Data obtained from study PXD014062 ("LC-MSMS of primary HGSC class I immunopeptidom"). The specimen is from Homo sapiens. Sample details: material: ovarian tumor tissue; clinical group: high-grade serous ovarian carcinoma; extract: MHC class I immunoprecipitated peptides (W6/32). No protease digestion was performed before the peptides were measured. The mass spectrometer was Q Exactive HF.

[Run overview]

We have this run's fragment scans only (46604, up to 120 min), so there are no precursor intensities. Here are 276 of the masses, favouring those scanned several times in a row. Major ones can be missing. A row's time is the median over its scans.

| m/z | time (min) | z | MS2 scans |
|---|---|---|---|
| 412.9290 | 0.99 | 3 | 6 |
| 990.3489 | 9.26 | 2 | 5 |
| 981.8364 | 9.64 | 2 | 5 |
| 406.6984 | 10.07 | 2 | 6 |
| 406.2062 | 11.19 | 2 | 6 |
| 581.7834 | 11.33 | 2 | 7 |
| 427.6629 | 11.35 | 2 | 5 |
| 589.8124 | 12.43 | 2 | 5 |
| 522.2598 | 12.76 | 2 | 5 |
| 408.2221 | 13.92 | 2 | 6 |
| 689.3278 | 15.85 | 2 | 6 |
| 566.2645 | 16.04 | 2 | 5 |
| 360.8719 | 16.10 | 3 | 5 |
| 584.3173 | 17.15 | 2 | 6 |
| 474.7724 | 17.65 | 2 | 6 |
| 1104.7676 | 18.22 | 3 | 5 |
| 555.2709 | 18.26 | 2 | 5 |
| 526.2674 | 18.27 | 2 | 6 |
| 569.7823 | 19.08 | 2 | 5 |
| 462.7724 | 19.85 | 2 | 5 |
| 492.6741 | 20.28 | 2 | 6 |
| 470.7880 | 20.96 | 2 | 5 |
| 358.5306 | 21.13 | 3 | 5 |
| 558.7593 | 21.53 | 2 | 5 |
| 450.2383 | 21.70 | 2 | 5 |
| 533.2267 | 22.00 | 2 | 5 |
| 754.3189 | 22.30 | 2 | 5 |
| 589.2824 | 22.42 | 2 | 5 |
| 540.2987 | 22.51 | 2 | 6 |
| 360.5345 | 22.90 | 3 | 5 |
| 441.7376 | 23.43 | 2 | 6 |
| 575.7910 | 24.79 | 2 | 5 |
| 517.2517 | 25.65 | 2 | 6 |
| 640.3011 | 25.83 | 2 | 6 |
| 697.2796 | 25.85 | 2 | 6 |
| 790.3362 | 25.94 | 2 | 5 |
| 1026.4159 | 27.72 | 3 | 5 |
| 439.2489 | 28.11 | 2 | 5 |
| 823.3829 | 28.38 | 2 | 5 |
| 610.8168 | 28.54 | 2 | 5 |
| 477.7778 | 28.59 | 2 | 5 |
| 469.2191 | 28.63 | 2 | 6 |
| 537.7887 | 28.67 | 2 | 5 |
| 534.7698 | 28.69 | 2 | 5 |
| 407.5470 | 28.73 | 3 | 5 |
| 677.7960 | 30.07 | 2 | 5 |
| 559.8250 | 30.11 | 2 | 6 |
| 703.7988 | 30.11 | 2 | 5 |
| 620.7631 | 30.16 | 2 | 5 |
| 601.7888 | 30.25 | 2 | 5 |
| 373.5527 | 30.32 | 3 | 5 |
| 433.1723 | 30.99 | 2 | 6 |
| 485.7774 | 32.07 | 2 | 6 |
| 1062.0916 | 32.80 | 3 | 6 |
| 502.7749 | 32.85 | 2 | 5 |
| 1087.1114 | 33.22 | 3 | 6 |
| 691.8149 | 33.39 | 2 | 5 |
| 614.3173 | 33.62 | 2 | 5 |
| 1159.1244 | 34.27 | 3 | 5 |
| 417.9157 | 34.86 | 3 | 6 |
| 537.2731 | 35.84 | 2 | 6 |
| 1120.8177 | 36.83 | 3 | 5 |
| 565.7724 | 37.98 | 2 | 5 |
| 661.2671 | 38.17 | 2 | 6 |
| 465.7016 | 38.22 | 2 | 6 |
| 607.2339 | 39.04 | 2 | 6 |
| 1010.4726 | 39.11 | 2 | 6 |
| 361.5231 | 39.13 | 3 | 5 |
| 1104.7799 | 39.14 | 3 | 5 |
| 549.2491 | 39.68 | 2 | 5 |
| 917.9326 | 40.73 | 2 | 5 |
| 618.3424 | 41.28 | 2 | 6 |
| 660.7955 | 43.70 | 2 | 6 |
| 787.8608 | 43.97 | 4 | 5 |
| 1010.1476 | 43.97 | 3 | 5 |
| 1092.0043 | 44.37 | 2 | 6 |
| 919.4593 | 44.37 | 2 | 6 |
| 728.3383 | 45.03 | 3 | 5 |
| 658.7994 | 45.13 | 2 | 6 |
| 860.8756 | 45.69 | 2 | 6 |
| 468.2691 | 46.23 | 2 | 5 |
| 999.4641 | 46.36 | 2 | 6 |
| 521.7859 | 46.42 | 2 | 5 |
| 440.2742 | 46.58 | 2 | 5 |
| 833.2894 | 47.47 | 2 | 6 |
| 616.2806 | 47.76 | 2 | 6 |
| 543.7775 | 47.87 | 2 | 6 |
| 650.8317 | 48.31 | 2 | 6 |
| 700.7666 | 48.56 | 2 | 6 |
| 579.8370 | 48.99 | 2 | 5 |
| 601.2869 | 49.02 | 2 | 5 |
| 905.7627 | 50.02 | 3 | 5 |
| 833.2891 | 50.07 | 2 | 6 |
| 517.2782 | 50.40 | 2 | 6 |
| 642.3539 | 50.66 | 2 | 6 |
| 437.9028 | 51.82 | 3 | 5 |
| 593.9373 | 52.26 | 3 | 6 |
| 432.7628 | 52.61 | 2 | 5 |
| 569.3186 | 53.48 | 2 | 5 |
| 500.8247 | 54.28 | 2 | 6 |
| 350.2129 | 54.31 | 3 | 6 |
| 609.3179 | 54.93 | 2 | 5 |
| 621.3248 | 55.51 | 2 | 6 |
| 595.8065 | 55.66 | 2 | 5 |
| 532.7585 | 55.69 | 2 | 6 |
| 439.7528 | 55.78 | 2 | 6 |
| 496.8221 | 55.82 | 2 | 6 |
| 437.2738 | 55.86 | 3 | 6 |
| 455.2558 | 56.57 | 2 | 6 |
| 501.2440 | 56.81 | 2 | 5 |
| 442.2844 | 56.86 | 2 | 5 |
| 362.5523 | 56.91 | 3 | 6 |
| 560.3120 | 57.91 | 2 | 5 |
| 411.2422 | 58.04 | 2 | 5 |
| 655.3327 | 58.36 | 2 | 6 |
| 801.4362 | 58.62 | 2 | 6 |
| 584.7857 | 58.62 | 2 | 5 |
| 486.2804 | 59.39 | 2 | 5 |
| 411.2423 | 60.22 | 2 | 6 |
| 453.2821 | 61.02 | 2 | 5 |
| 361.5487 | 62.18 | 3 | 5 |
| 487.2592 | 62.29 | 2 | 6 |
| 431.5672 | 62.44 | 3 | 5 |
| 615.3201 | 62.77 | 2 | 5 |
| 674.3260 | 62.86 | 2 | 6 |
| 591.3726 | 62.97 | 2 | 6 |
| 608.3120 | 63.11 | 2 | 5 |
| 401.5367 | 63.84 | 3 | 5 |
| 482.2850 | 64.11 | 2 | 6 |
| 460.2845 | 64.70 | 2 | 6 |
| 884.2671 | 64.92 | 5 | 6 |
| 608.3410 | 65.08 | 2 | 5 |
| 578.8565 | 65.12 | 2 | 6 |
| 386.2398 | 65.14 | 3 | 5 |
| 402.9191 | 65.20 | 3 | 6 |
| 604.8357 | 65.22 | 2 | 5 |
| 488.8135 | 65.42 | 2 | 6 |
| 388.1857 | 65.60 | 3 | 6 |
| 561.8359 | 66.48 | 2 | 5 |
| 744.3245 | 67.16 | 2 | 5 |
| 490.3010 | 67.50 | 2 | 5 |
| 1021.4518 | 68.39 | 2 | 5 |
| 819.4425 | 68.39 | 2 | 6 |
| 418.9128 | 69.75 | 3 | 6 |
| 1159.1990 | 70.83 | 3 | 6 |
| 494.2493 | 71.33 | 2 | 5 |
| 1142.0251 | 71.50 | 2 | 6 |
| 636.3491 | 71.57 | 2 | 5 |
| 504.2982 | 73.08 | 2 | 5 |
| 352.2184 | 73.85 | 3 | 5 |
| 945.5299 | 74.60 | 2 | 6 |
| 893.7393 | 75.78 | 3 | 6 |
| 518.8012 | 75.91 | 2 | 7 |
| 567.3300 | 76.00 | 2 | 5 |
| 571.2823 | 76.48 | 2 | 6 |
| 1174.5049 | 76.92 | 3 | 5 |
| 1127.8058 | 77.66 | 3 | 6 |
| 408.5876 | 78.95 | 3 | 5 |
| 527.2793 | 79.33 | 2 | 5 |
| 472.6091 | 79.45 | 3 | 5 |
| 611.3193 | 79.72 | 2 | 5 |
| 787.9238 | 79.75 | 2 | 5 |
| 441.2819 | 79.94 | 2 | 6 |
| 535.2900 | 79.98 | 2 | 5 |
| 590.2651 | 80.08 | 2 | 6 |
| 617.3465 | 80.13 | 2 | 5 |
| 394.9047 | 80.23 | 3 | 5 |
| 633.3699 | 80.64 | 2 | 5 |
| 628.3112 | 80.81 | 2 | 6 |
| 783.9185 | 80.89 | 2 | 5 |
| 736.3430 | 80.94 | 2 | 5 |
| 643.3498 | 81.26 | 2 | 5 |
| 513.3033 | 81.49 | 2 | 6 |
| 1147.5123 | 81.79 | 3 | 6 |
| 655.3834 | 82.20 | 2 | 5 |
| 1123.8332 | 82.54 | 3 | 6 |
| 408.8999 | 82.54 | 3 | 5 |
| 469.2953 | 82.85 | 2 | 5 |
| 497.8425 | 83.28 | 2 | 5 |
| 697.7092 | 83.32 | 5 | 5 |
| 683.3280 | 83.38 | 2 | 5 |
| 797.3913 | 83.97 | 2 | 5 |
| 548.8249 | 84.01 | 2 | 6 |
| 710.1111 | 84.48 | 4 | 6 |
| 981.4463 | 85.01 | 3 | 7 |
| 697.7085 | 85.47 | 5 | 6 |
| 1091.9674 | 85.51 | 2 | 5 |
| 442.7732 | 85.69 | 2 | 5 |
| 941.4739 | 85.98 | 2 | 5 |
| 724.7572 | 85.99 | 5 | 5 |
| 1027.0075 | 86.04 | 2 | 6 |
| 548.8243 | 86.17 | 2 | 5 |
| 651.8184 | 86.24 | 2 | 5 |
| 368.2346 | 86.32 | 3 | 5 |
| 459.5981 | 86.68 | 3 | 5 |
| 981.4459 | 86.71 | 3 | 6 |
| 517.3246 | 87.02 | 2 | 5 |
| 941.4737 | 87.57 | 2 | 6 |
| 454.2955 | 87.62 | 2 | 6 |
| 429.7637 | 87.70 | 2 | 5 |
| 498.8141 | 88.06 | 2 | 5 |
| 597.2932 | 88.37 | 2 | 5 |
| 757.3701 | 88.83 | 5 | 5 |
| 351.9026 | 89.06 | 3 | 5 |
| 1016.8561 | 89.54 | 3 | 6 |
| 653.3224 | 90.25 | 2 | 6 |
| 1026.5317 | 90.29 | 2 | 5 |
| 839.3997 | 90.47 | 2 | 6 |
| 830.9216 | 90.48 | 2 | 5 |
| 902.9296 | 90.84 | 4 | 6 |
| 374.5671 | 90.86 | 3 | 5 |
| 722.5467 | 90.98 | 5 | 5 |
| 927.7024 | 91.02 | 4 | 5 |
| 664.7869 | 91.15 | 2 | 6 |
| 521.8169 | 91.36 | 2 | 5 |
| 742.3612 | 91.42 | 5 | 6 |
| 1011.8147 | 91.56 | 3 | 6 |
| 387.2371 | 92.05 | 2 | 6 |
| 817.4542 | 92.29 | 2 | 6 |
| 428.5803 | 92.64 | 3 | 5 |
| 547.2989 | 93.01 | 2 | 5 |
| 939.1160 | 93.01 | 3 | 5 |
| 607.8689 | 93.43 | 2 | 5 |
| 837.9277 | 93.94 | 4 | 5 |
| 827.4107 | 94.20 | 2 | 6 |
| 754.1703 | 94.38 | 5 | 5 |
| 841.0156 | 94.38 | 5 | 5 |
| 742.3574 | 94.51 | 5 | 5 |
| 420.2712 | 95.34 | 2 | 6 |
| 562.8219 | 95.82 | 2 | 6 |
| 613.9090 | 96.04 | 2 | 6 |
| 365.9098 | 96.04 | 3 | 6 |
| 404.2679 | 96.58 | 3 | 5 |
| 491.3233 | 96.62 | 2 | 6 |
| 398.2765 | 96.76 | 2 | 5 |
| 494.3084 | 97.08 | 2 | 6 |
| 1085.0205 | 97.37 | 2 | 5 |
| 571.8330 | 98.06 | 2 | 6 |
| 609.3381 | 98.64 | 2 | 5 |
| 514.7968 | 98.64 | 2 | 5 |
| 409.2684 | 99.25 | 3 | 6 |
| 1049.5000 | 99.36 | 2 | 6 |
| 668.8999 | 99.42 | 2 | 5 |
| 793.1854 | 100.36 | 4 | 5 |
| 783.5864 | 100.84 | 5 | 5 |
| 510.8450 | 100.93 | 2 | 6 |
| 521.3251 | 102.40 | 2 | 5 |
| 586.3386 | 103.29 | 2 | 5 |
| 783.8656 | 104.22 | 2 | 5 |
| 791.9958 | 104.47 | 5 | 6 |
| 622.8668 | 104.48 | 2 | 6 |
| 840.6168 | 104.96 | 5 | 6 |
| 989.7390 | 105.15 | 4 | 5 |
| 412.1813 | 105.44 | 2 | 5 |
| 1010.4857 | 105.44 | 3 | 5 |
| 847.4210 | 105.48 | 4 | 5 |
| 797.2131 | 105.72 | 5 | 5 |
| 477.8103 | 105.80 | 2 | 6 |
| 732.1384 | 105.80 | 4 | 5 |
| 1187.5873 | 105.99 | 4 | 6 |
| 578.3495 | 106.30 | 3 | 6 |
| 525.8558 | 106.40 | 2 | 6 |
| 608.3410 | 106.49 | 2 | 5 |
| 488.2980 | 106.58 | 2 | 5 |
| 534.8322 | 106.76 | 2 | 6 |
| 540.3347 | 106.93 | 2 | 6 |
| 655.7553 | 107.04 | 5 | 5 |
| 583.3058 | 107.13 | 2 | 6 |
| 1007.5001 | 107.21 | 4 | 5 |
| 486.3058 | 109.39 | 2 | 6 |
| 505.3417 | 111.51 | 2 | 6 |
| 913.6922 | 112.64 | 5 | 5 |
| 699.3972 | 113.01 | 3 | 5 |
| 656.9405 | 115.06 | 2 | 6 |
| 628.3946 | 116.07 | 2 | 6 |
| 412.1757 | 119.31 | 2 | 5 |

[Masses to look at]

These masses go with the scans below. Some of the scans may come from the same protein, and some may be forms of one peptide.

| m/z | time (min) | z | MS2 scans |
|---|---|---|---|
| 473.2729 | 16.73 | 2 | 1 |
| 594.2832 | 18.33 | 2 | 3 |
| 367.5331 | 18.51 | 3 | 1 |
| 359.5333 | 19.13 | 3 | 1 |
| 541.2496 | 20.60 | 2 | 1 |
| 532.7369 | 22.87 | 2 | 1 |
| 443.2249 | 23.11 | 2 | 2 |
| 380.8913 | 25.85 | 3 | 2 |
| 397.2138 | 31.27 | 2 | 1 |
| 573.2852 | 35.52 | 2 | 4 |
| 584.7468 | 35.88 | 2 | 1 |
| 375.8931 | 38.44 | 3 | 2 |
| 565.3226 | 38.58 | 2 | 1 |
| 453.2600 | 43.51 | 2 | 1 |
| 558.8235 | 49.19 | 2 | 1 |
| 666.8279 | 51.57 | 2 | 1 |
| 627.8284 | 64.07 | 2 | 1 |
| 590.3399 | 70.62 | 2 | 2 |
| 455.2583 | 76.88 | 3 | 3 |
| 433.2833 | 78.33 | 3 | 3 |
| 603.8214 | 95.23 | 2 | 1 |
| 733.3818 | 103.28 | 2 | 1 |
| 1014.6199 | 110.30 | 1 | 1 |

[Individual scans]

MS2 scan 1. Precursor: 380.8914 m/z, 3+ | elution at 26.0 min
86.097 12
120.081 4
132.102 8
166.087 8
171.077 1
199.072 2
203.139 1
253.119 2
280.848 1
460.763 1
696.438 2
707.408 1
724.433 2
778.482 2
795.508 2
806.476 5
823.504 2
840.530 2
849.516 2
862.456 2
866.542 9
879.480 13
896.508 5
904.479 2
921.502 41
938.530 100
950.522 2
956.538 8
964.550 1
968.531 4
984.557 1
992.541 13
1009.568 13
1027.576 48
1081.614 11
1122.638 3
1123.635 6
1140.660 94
Interpretation: RPRARSVDAL (high)
Interpreted peaks:
132.102 → y(1)
203.139 → y(2)
984.557 → y(9)
724.433 → b(6)
823.504 → b(7)
938.530 → b(8)
1009.568 → b(9)
707.408 → b(6)-NH3
806.476 → b(7)-NH3
921.502 → b(8)-NH3
460.763 → b(8)-H2O(2+)
992.541 → b(9)-NH3
696.438 → a(6)
795.508 → a(7)
1140.660 → prec
86.097 → imm. L/I

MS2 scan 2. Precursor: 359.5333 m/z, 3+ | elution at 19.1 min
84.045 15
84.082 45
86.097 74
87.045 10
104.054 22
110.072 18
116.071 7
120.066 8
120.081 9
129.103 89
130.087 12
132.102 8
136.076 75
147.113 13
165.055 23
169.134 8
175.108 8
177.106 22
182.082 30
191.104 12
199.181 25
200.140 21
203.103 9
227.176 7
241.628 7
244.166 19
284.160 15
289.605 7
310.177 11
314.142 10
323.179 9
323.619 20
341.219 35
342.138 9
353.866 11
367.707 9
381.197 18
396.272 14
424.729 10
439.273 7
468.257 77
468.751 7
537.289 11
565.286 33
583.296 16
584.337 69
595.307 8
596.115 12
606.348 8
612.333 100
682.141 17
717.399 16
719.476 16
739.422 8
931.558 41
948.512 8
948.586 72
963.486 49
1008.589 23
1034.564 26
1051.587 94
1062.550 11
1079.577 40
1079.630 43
Interpretation: RSHTTIAKY (high)
Interpreted peaks:
182.082 → y(1)
310.177 → y(2)
381.197 → b(3)
191.104 → b(3)(2+)
241.628 → b(4)(2+)
583.296 → b(5)
565.286 → b(5)-H2O
84.082 → imm. K-NH3
86.097 → imm. L/I
110.072 → imm. H
136.076 → imm. Y

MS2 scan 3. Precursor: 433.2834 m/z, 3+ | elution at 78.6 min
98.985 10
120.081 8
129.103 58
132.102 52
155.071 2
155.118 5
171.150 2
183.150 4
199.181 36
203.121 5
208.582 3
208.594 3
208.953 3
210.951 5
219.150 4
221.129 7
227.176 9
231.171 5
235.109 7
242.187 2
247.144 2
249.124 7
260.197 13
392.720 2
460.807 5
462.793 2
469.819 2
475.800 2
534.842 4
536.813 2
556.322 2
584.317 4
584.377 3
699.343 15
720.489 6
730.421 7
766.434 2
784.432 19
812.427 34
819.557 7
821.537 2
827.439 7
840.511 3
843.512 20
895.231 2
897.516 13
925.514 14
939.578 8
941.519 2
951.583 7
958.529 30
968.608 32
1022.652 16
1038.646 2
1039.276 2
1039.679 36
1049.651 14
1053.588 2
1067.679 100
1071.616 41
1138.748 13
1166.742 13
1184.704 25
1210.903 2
Interpretation: KPRKPITFVVL (high)
Interpreted peaks:
132.102 → y(1)
231.171 → y(2)
720.489 → b(6)
821.537 → b(7)
968.608 → b(8)
1067.679 → b(9)
1166.742 → b(10)
951.583 → b(8)-NH3
475.800 → b(8)-H2O(2+)
1039.679 → a(9)
1138.748 → a(10)
120.081 → imm. F

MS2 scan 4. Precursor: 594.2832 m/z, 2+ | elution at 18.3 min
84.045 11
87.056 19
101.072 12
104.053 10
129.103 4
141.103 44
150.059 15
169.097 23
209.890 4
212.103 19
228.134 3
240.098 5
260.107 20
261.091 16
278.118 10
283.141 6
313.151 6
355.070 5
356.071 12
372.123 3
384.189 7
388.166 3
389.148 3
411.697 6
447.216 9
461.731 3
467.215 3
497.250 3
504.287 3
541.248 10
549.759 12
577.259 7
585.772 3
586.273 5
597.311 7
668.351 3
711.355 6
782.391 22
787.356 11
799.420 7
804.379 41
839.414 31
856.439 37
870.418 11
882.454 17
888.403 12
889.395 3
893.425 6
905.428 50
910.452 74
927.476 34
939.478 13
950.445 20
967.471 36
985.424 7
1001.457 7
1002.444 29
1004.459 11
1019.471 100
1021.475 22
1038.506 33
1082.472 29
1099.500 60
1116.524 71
Interpretation: APNTGRANQQM (high)
Interpreted peaks:
150.059 → y(1)
278.118 → y(2)
804.379 → y(7)
905.428 → y(8)
1019.471 → y(9)
1116.524 → y(10)
169.097 → b(2)
283.141 → b(3)
384.189 → b(4)
597.311 → b(6)
668.351 → b(7)
782.391 → b(8)
910.452 → b(9)
1038.506 → b(10)
260.107 → y(2)-H2O
261.091 → y(2)-NH3
388.166 → y(3)-H2O
389.148 → y(3)-NH3
787.356 → y(7)-NH3
888.403 → y(8)-NH3
1001.457 → y(9)-H2O
1002.444 → y(9)-NH3
1099.500 → y(10)-NH3
549.759 → y(10)-H2O(2+)
893.425 → b(9)-NH3
447.216 → b(9)-NH3(2+)
1021.475 → b(10)-NH3
141.103 → a(2)
882.454 → a(9)
585.772 → prec-NH3(2+)
212.103 → int PN
313.151 → int PNT
84.045 → imm. Q-NH3
87.056 → imm. N
101.072 → imm. Q
104.053 → imm. M

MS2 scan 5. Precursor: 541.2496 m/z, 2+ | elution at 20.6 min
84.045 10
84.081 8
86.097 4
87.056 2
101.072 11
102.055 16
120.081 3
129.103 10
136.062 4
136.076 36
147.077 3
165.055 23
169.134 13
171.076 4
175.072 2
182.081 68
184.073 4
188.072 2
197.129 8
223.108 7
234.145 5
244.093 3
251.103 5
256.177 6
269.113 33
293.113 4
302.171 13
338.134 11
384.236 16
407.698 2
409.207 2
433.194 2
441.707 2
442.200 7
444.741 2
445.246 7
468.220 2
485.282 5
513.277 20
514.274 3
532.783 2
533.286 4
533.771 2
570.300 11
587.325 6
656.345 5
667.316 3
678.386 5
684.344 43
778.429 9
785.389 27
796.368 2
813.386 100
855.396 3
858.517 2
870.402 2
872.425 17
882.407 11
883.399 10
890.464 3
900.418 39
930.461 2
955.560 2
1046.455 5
Interpretation: RVQEGNESY (high)
Interpreted peaks:
182.081 → y(1)
269.113 → y(2)
256.177 → b(2)
384.236 → b(3)
513.277 → b(4)
570.300 → b(5)
684.344 → b(6)
813.386 → b(7)
900.418 → b(8)
251.103 → y(2)-H2O
667.316 → b(6)-NH3
882.407 → b(8)-H2O
883.399 → b(8)-NH3
441.707 → b(8)-H2O(2+)
442.200 → b(8)-NH3(2+)
485.282 → a(4)
656.345 → a(6)
785.389 → a(7)
872.425 → a(8)
244.093 → int NE
84.045 → imm. E-H2O
87.056 → imm. N
101.072 → imm. Q
102.055 → imm. E
136.076 → imm. Y

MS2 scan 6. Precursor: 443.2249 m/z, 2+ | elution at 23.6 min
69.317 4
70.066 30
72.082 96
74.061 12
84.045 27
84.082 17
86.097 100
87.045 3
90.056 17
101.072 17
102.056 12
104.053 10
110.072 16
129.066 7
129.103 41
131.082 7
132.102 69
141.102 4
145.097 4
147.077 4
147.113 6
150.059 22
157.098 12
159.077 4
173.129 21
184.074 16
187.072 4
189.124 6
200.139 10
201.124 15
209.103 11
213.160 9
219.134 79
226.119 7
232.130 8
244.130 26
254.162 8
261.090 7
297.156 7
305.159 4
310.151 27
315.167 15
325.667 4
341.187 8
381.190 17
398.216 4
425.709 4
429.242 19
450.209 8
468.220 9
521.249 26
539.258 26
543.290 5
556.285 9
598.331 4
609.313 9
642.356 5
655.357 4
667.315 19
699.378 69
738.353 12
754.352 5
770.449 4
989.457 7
Interpretation: TAHASAQSL (high)
Interpreted peaks:
132.102 → y(1)
219.134 → y(2)
310.151 → b(3)
381.190 → b(4)
468.220 → b(5)
539.258 → b(6)
667.315 → b(7)
754.352 → b(8)
201.124 → y(2)-H2O
450.209 → b(5)-H2O
521.249 → b(6)-H2O
74.061 → a(1)
145.097 → a(2)
84.045 → imm. Q-NH3
86.097 → imm. L/I
101.072 → imm. Q
110.072 → imm. H

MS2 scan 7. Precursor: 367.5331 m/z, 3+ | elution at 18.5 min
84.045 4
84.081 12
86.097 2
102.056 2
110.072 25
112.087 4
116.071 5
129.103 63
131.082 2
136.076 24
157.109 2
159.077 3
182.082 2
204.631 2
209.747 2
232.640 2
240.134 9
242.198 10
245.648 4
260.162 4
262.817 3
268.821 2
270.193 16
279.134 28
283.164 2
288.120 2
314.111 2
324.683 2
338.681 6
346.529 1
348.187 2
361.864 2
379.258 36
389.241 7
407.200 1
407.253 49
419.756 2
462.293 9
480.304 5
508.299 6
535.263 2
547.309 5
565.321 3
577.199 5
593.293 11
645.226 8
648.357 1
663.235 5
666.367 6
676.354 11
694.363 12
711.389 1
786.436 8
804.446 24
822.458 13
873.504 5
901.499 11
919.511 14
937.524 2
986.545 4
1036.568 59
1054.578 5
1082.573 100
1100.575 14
Interpretation: RIHTGEKPY (low); else RLHTGEKPY (low)
I/L variants: identical fragment masses.
Interpreted peaks, assuming the first:
182.082 → y(1)
279.134 → y(2)
593.293 → y(5)
270.193 → b(2)
407.253 → b(3)
508.299 → b(4)
565.321 → b(5)
283.164 → b(5)(2+)
694.363 → b(6)
822.458 → b(7)
919.511 → b(8)
407.200 → y(7)-H2O(2+)
389.241 → b(3)-H2O
245.648 → b(4)-H2O(2+)
547.309 → b(5)-H2O
676.354 → b(6)-H2O
338.681 → b(6)-H2O(2+)
804.446 → b(7)-H2O
901.499 → b(8)-H2O
242.198 → a(2)
379.258 → a(3)
480.304 → a(4)
666.367 → a(6)
131.082 → int TG-CO
159.077 → int TG
288.120 → int TGE
84.045 → imm. E-H2O
84.081 → imm. K-NH3
86.097 → imm. L/I
102.056 → imm. E
110.072 → imm. H
112.087 → imm. R-NH3
136.076 → imm. Y

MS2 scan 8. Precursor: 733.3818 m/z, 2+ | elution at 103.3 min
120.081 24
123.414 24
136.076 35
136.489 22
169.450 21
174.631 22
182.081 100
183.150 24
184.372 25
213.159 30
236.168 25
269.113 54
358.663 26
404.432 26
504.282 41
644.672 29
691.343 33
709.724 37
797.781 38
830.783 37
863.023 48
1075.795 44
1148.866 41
Interpretation: not identified

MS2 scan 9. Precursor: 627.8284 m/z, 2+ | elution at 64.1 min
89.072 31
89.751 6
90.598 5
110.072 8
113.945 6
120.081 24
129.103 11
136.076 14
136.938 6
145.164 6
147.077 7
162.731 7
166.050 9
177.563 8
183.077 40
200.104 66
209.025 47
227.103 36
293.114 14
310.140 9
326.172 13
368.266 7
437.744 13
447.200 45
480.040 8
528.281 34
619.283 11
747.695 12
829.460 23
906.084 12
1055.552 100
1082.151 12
Interpretation: AQPEVGLIHQY (fairly high)
Interpreted peaks:
310.140 → y(2)
447.200 → y(3)
829.460 → y(7)
1055.552 → y(9)
528.281 → y(9)(2+)
200.104 → b(2)
293.114 → y(2)-NH3
183.077 → b(2)-NH3
227.103 → int PE
326.172 → int PEV
110.072 → imm. H
136.076 → imm. Y

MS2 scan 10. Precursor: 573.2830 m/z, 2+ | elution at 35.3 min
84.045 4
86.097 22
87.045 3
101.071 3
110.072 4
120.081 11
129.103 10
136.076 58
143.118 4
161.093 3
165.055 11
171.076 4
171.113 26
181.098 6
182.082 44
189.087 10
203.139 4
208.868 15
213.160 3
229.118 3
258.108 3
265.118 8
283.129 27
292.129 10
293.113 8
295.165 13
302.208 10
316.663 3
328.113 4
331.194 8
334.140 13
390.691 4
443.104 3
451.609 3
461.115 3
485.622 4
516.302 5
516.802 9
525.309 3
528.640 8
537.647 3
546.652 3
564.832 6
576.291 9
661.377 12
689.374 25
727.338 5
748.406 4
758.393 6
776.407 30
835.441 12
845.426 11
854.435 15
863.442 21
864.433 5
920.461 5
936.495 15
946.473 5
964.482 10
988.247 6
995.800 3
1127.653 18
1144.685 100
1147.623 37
Interpretation: YQRQLSSTY (high)
Interpreted peaks:
182.082 → y(1)
283.129 → y(2)
854.435 → y(7)
292.129 → b(2)
576.291 → b(4)
689.374 → b(5)
776.407 → b(6)
863.442 → b(7)
964.482 → b(8)
265.118 → y(2)-H2O
758.393 → b(6)-H2O
845.426 → b(7)-H2O
946.473 → b(8)-H2O
661.377 → a(5)
835.441 → a(7)
936.495 → a(8)
84.045 → imm. Q-NH3
86.097 → imm. L/I
101.071 → imm. Q
136.076 → imm. Y

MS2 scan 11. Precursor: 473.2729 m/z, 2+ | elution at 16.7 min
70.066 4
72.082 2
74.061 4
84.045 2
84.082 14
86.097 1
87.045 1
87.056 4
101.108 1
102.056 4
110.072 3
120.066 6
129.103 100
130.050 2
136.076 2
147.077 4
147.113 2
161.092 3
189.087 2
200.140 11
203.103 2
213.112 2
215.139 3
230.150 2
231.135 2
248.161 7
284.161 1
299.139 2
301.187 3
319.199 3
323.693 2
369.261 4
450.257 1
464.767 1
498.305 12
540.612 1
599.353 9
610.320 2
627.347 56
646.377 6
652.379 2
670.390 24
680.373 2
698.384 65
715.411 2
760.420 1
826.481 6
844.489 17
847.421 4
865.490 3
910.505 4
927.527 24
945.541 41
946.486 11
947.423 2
Interpretation: RVIEEAKT (fairly high)
Interpreted peaks:
120.066 → y(1)
248.161 → y(2)
319.199 → y(3)
369.261 → b(3)
498.305 → b(4)
627.347 → b(5)
698.384 → b(6)
826.481 → b(7)
102.056 → y(1)-H2O
230.150 → y(2)-H2O
231.135 → y(2)-NH3
301.187 → y(3)-H2O
610.320 → b(5)-NH3
680.373 → b(6)-H2O
599.353 → a(5)
670.390 → a(6)
945.541 → prec
72.082 → imm. V
74.061 → imm. T
84.045 → imm. E-H2O
84.082 → imm. K-NH3
86.097 → imm. L/I
101.108 → imm. K

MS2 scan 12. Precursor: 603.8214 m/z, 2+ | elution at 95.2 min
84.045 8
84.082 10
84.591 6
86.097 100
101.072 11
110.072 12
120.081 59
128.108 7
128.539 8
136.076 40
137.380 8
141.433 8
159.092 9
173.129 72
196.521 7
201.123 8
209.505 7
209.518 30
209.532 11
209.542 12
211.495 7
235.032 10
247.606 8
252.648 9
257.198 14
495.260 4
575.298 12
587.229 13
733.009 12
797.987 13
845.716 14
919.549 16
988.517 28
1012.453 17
Interpretation: unknown

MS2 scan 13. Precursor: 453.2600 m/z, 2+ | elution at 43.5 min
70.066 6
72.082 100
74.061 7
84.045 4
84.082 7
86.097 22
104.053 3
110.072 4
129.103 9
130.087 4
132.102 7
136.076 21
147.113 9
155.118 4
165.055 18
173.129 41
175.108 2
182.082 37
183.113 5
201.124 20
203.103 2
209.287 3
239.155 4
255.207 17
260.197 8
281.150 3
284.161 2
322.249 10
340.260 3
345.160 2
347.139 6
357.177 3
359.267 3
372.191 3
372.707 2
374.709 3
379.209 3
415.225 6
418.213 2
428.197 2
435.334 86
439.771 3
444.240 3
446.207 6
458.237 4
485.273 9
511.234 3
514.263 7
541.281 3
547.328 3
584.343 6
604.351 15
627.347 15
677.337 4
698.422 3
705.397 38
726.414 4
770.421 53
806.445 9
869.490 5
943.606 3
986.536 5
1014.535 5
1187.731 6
Interpretation: VTTGGMVLK (high)
Interpreted peaks:
147.113 → y(1)
260.197 → y(2)
359.267 → y(3)
547.328 → y(5)
604.351 → y(6)
705.397 → y(7)
806.445 → y(8)
201.124 → b(2)
129.103 → y(1)-H2O
130.087 → y(1)-NH3
183.113 → b(2)-H2O
284.161 → b(3)-H2O
173.129 → a(2)
345.160 → int GGMV
347.139 → int TGGM
72.082 → imm. V
74.061 → imm. T
84.082 → imm. K-NH3
86.097 → imm. L/I
104.053 → imm. M

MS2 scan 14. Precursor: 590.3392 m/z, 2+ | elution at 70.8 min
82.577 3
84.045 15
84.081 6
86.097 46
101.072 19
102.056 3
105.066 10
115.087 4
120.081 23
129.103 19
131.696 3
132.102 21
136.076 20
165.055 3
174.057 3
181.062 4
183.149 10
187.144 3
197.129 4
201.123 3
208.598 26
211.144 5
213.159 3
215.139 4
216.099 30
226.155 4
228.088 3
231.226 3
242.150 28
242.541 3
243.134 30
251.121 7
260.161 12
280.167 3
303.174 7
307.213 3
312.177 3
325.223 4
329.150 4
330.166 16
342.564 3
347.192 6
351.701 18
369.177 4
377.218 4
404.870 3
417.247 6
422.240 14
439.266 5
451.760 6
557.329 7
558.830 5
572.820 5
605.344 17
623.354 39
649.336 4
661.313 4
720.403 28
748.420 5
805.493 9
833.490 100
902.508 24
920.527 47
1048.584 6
Interpretation: KPVNPSPLSQL (high)
Interpreted peaks:
132.102 → y(1)
260.161 → y(2)
347.192 → y(3)
557.329 → y(5)
226.155 → b(2)
325.223 → b(3)
439.266 → b(4)
623.354 → b(6)
312.177 → b(6)(2+)
720.403 → b(7)
833.490 → b(8)
417.247 → b(8)(2+)
920.527 → b(9)
1048.584 → b(10)
242.150 → y(2)-H2O
243.134 → y(2)-NH3
330.166 → y(3)-NH3
307.213 → b(3)-H2O
422.240 → b(4)-NH3
605.344 → b(6)-H2O
303.174 → b(6)-H2O(2+)
351.701 → b(7)-H2O(2+)
902.508 → b(9)-H2O
451.760 → b(9)-H2O(2+)
805.493 → a(8)
183.149 → int PL-CO
197.129 → int PV
201.123 → int LS
211.144 → int PL
216.099 → int SQ
84.045 → imm. Q-NH3
84.081 → imm. K-NH3
86.097 → imm. L/I
101.072 → imm. Q

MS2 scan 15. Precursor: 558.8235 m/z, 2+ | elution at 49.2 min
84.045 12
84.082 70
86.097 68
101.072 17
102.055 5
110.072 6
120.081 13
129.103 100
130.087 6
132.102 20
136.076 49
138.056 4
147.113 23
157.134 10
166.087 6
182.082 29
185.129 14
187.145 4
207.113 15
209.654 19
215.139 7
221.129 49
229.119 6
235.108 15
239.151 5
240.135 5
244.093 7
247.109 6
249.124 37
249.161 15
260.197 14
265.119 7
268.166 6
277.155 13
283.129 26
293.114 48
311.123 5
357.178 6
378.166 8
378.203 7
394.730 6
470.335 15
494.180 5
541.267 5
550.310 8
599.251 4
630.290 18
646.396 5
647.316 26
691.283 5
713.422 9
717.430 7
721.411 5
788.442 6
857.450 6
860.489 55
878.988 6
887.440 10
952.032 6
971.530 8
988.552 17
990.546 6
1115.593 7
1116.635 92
Interpretation: KQFENPIIK (high)
Interpreted peaks:
147.113 → y(1)
260.197 → y(2)
470.335 → y(4)
713.422 → y(6)
860.489 → y(7)
988.552 → y(8)
647.316 → b(5)
857.450 → b(7)
129.103 → y(1)-H2O
130.087 → y(1)-NH3
971.530 → y(8)-NH3
239.151 → b(2)-H2O
240.135 → b(2)-NH3
630.290 → b(5)-NH3
550.310 → prec-NH3(2+)
84.045 → imm. E-H2O
84.082 → imm. K-NH3
86.097 → imm. L/I
101.072 → imm. Q
102.055 → imm. E
120.081 → imm. F

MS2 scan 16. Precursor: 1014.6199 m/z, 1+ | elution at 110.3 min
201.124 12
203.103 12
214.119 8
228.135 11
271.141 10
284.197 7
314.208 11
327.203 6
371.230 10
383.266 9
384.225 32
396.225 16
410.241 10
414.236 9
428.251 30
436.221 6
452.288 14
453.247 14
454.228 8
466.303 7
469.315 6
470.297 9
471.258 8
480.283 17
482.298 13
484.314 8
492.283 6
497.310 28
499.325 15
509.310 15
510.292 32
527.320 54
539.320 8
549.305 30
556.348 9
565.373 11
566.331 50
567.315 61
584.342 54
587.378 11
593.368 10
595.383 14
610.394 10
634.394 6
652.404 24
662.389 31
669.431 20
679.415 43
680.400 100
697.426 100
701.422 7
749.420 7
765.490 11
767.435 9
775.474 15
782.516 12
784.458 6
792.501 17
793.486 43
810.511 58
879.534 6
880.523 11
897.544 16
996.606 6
Interpretation: SLINVGLISV (high)
Interpreted peaks:
587.378 → y(6)
701.422 → y(7)
201.124 → b(2)
314.208 → b(3)
428.251 → b(4)
527.320 → b(5)
584.342 → b(6)
697.426 → b(7)
810.511 → b(8)
897.544 → b(9)
470.297 → y(5)-H2O
509.310 → b(5)-H2O
510.292 → b(5)-NH3
566.331 → b(6)-H2O
567.315 → b(6)-NH3
679.415 → b(7)-H2O
680.400 → b(7)-NH3
792.501 → b(8)-H2O
793.486 → b(8)-NH3
879.534 → b(9)-H2O
880.523 → b(9)-NH3
499.325 → a(5)
556.348 → a(6)
669.431 → a(7)
782.516 → a(8)
996.606 → prec-H2O
214.119 → int NV
228.135 → int IN
271.141 → int NVG
284.197 → int GLI
327.203 → int INV
371.230 → int GLIS
383.266 → int VGLI
384.225 → int INVG

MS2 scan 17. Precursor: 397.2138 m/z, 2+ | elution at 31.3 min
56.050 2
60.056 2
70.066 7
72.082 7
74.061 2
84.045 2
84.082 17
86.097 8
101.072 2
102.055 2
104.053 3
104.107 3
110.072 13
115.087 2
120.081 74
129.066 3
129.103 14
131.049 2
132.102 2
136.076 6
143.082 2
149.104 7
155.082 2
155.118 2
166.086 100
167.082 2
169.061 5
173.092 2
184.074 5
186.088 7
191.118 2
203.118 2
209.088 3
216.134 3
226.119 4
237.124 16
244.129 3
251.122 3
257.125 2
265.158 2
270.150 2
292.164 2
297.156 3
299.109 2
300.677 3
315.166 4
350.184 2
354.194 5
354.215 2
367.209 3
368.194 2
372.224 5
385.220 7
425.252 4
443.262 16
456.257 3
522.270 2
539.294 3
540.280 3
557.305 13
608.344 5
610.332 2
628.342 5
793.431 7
Interpretation: GQKATAAF (fairly high)
Interpreted peaks:
166.086 → y(1)
237.124 → y(2)
608.344 → y(6)
186.088 → b(2)
385.220 → b(4)
557.305 → b(6)
628.342 → b(7)
169.061 → b(2)-NH3
297.156 → b(3)-NH3
367.209 → b(4)-H2O
368.194 → b(4)-NH3
539.294 → b(6)-H2O
540.280 → b(6)-NH3
270.150 → b(6)-H2O(2+)
610.332 → b(7)-H2O
115.087 → int AA-CO
143.082 → int AA
155.082 → int AT-H2O
173.092 → int AT
226.119 → int ATA-H2O
244.129 → int ATA
315.166 → int ATAA
372.224 → int KATA
74.061 → imm. T
84.045 → imm. Q-NH3
84.082 → imm. K-NH3
101.072 → imm. Q
120.081 → imm. F

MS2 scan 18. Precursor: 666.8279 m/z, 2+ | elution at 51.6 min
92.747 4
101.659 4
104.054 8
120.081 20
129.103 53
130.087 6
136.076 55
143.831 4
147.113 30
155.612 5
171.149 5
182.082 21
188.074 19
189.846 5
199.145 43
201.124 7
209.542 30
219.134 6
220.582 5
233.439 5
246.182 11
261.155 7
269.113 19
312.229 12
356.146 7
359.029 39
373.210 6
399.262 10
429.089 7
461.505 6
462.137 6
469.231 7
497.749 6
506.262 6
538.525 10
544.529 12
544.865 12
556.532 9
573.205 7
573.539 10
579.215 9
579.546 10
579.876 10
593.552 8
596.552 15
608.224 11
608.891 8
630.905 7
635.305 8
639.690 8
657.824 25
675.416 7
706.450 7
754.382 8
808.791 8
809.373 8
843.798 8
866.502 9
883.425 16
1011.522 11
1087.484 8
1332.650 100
Interpretation: GTYKETEFMVK (fairly high)
Interpreted peaks:
147.113 → y(1)
246.182 → y(2)
754.382 → y(6)
883.425 → y(7)
1011.522 → y(8)
506.262 → y(8)(2+)
809.373 → b(7)
1087.484 → b(9)
129.103 → y(1)-H2O
130.087 → y(1)-NH3
497.749 → y(8)-NH3(2+)
657.824 → prec-H2O(2+)
1332.650 → prec
104.054 → imm. M
120.081 → imm. F
136.076 → imm. Y

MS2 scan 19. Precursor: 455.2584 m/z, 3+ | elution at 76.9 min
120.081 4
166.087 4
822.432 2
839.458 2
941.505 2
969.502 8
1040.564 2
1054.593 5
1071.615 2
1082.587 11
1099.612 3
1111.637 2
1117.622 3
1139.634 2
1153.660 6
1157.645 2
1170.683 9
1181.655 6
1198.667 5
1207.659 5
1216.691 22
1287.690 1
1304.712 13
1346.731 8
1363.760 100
Interpretation: RPREGSRFLVF (fairly high)
Interpreted peaks:
166.087 → y(1)
1207.659 → y(10)
839.458 → b(7)
1099.612 → b(9)
822.432 → b(7)-NH3
969.502 → b(8)-NH3
1082.587 → b(9)-NH3
1181.655 → b(10)-NH3
1071.615 → a(9)
1363.760 → prec
120.081 → imm. F

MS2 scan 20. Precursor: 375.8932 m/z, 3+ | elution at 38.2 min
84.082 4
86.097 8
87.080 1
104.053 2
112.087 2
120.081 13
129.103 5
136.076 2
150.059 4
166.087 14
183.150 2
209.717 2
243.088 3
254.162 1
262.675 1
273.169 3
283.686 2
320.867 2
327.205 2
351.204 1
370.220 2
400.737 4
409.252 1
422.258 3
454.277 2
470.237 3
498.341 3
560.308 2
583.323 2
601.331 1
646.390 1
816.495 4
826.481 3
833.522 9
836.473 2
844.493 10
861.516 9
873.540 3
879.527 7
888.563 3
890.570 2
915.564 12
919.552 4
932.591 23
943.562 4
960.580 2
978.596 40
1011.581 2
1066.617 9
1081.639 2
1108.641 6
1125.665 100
Interpretation: not identified

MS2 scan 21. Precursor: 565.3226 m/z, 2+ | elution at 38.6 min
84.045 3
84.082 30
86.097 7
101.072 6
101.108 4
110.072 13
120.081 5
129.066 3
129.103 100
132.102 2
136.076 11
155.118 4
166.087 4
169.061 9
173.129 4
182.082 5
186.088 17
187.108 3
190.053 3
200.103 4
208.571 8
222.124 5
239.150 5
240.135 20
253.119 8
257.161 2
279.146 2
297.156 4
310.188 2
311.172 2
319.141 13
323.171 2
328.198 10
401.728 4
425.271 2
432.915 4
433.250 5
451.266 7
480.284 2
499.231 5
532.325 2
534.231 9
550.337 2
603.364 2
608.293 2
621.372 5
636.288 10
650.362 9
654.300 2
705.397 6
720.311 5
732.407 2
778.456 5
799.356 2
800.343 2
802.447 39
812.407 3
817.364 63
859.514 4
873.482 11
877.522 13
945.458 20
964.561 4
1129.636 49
Interpretation: KQAPPQKVSF (high)
Interpreted peaks:
166.087 → y(1)
253.119 → y(2)
480.284 → y(4)
705.397 → y(6)
802.447 → y(7)
401.728 → y(7)(2+)
873.482 → y(8)
257.161 → b(2)
328.198 → b(3)
650.362 → b(6)
778.456 → b(7)
877.522 → b(8)
964.561 → b(9)
239.150 → b(2)-H2O
240.135 → b(2)-NH3
310.188 → b(3)-H2O
311.172 → b(3)-NH3
859.514 → b(8)-H2O
101.108 → a(1)
1129.636 → prec
297.156 → int QAP
323.171 → int PPQ
451.266 → int PPQK
550.337 → int PPQKV
84.045 → imm. Q-NH3
84.082 → imm. K-NH3
101.072 → imm. Q
120.081 → imm. F
Apparently also in the isolation window: GQKPWSQHY/2 at m/z 565.77, with y(1) 182.082, b(2) 186.088, y(2) 319.141, y(4) 534.231, y(5) 720.311, b(7) 812.407, y(6) 817.364, y(7) 945.458

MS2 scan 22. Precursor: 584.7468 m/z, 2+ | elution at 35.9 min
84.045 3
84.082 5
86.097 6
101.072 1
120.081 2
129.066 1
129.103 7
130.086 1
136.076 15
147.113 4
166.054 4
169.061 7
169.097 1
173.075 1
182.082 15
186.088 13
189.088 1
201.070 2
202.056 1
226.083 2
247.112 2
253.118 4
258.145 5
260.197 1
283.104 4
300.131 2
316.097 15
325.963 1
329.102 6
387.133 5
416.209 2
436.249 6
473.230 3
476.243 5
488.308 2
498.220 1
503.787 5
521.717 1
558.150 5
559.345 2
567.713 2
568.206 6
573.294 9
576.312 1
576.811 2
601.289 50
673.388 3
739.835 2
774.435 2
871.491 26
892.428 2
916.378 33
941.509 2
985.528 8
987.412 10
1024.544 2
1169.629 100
Interpretation: RQMGQPCDAY (high)
Interpreted peaks:
182.082 → y(1)
253.118 → y(2)
568.206 → y(5)
416.209 → b(3)
473.230 → b(4)
601.289 → b(5)
916.378 → b(8)
987.412 → b(9)
573.294 → a(5)
316.097 → int PCD
387.133 → int PCDA
84.045 → imm. Q-NH3
101.072 → imm. Q
136.076 → imm. Y

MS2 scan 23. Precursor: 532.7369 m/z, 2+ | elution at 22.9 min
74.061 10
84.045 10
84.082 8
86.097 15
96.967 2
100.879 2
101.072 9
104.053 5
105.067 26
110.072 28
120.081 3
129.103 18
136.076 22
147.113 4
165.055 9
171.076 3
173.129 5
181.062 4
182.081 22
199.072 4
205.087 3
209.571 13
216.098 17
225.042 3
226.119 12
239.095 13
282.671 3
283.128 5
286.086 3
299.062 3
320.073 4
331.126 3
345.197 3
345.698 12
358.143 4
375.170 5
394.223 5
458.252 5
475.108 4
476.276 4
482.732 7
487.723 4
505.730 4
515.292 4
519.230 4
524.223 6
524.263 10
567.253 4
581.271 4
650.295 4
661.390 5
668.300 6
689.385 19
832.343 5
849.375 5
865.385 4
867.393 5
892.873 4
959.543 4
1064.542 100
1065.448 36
Interpretation: SQDIHSNTY (high)
Interpreted peaks:
182.081 → y(1)
283.128 → y(2)
849.375 → y(7)
216.098 → b(2)
331.126 → b(3)
581.271 → b(5)
668.300 → b(6)
832.343 → y(7)-NH3
199.072 → b(2)-NH3
650.295 → b(6)-H2O
865.385 → b(8)-H2O
524.223 → prec-NH3(2+)
74.061 → imm. T
84.045 → imm. Q-NH3
86.097 → imm. L/I
101.072 → imm. Q
110.072 → imm. H
136.076 → imm. Y

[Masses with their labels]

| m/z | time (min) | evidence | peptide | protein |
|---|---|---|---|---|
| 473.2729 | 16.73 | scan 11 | RVIEEAKT | HMOX1 |
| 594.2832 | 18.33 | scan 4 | APNTGRANQQM | BFAR |
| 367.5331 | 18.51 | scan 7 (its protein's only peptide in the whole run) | RIHTGEKPY (I or L uncertain) | ZFX (or a close relative) (rests on one peptide) |
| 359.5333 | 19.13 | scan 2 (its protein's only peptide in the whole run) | RSHTTIAKY | KDM6A (or a close relative) (rests on one peptide) |
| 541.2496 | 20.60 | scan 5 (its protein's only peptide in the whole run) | RVQEGNESY | CD79A (rests on one peptide) |
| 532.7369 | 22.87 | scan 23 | SQDIHSNTY | NMD3 |
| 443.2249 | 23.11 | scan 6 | TAHASAQSL | TPD52L1 |
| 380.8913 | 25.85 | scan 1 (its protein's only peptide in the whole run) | RPRARSVDAL | LSR (rests on one peptide) |
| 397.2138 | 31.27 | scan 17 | GQKATAAF | TPD52L1 |
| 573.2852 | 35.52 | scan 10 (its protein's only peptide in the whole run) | YQRQLSSTY | BACE1 (rests on one peptide) |
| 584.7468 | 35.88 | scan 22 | RQMGQPCDAY | DSP |
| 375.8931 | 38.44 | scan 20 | unknown | - |
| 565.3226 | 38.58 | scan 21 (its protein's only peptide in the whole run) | KQAPPQKVSF | WDR31 (rests on one peptide) |
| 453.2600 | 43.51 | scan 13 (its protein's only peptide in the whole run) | VTTGGMVLK | C1QB (rests on one peptide) |
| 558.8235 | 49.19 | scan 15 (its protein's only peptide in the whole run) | KQFENPIIK | MKRN2 (rests on one peptide) |
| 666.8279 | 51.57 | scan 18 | GTYKETEFMVK | LRIF1 |
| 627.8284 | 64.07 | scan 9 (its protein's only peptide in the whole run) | AQPEVGLIHQY | SEMA3F (rests on one peptide) |
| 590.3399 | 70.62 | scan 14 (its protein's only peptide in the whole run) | KPVNPSPLSQL | ACOT8 (rests on one peptide) |
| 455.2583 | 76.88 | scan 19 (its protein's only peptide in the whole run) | RPREGSRFLVF | ARHGEF5 (rests on one peptide) |
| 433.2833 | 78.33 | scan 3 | KPRKPITFVVL | METTL16 |
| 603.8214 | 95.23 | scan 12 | unknown | - |
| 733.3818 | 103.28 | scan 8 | unknown | - |
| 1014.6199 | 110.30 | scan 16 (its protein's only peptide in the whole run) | SLINVGLISV | ANP32B (rests on one peptide) |

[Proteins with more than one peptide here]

- Scans 6 and 17: 2 peptides of Tumor protein D53 (TPD52L1, Q16890). These scans cover residues 107-114 and 182-190 of its 204 residues.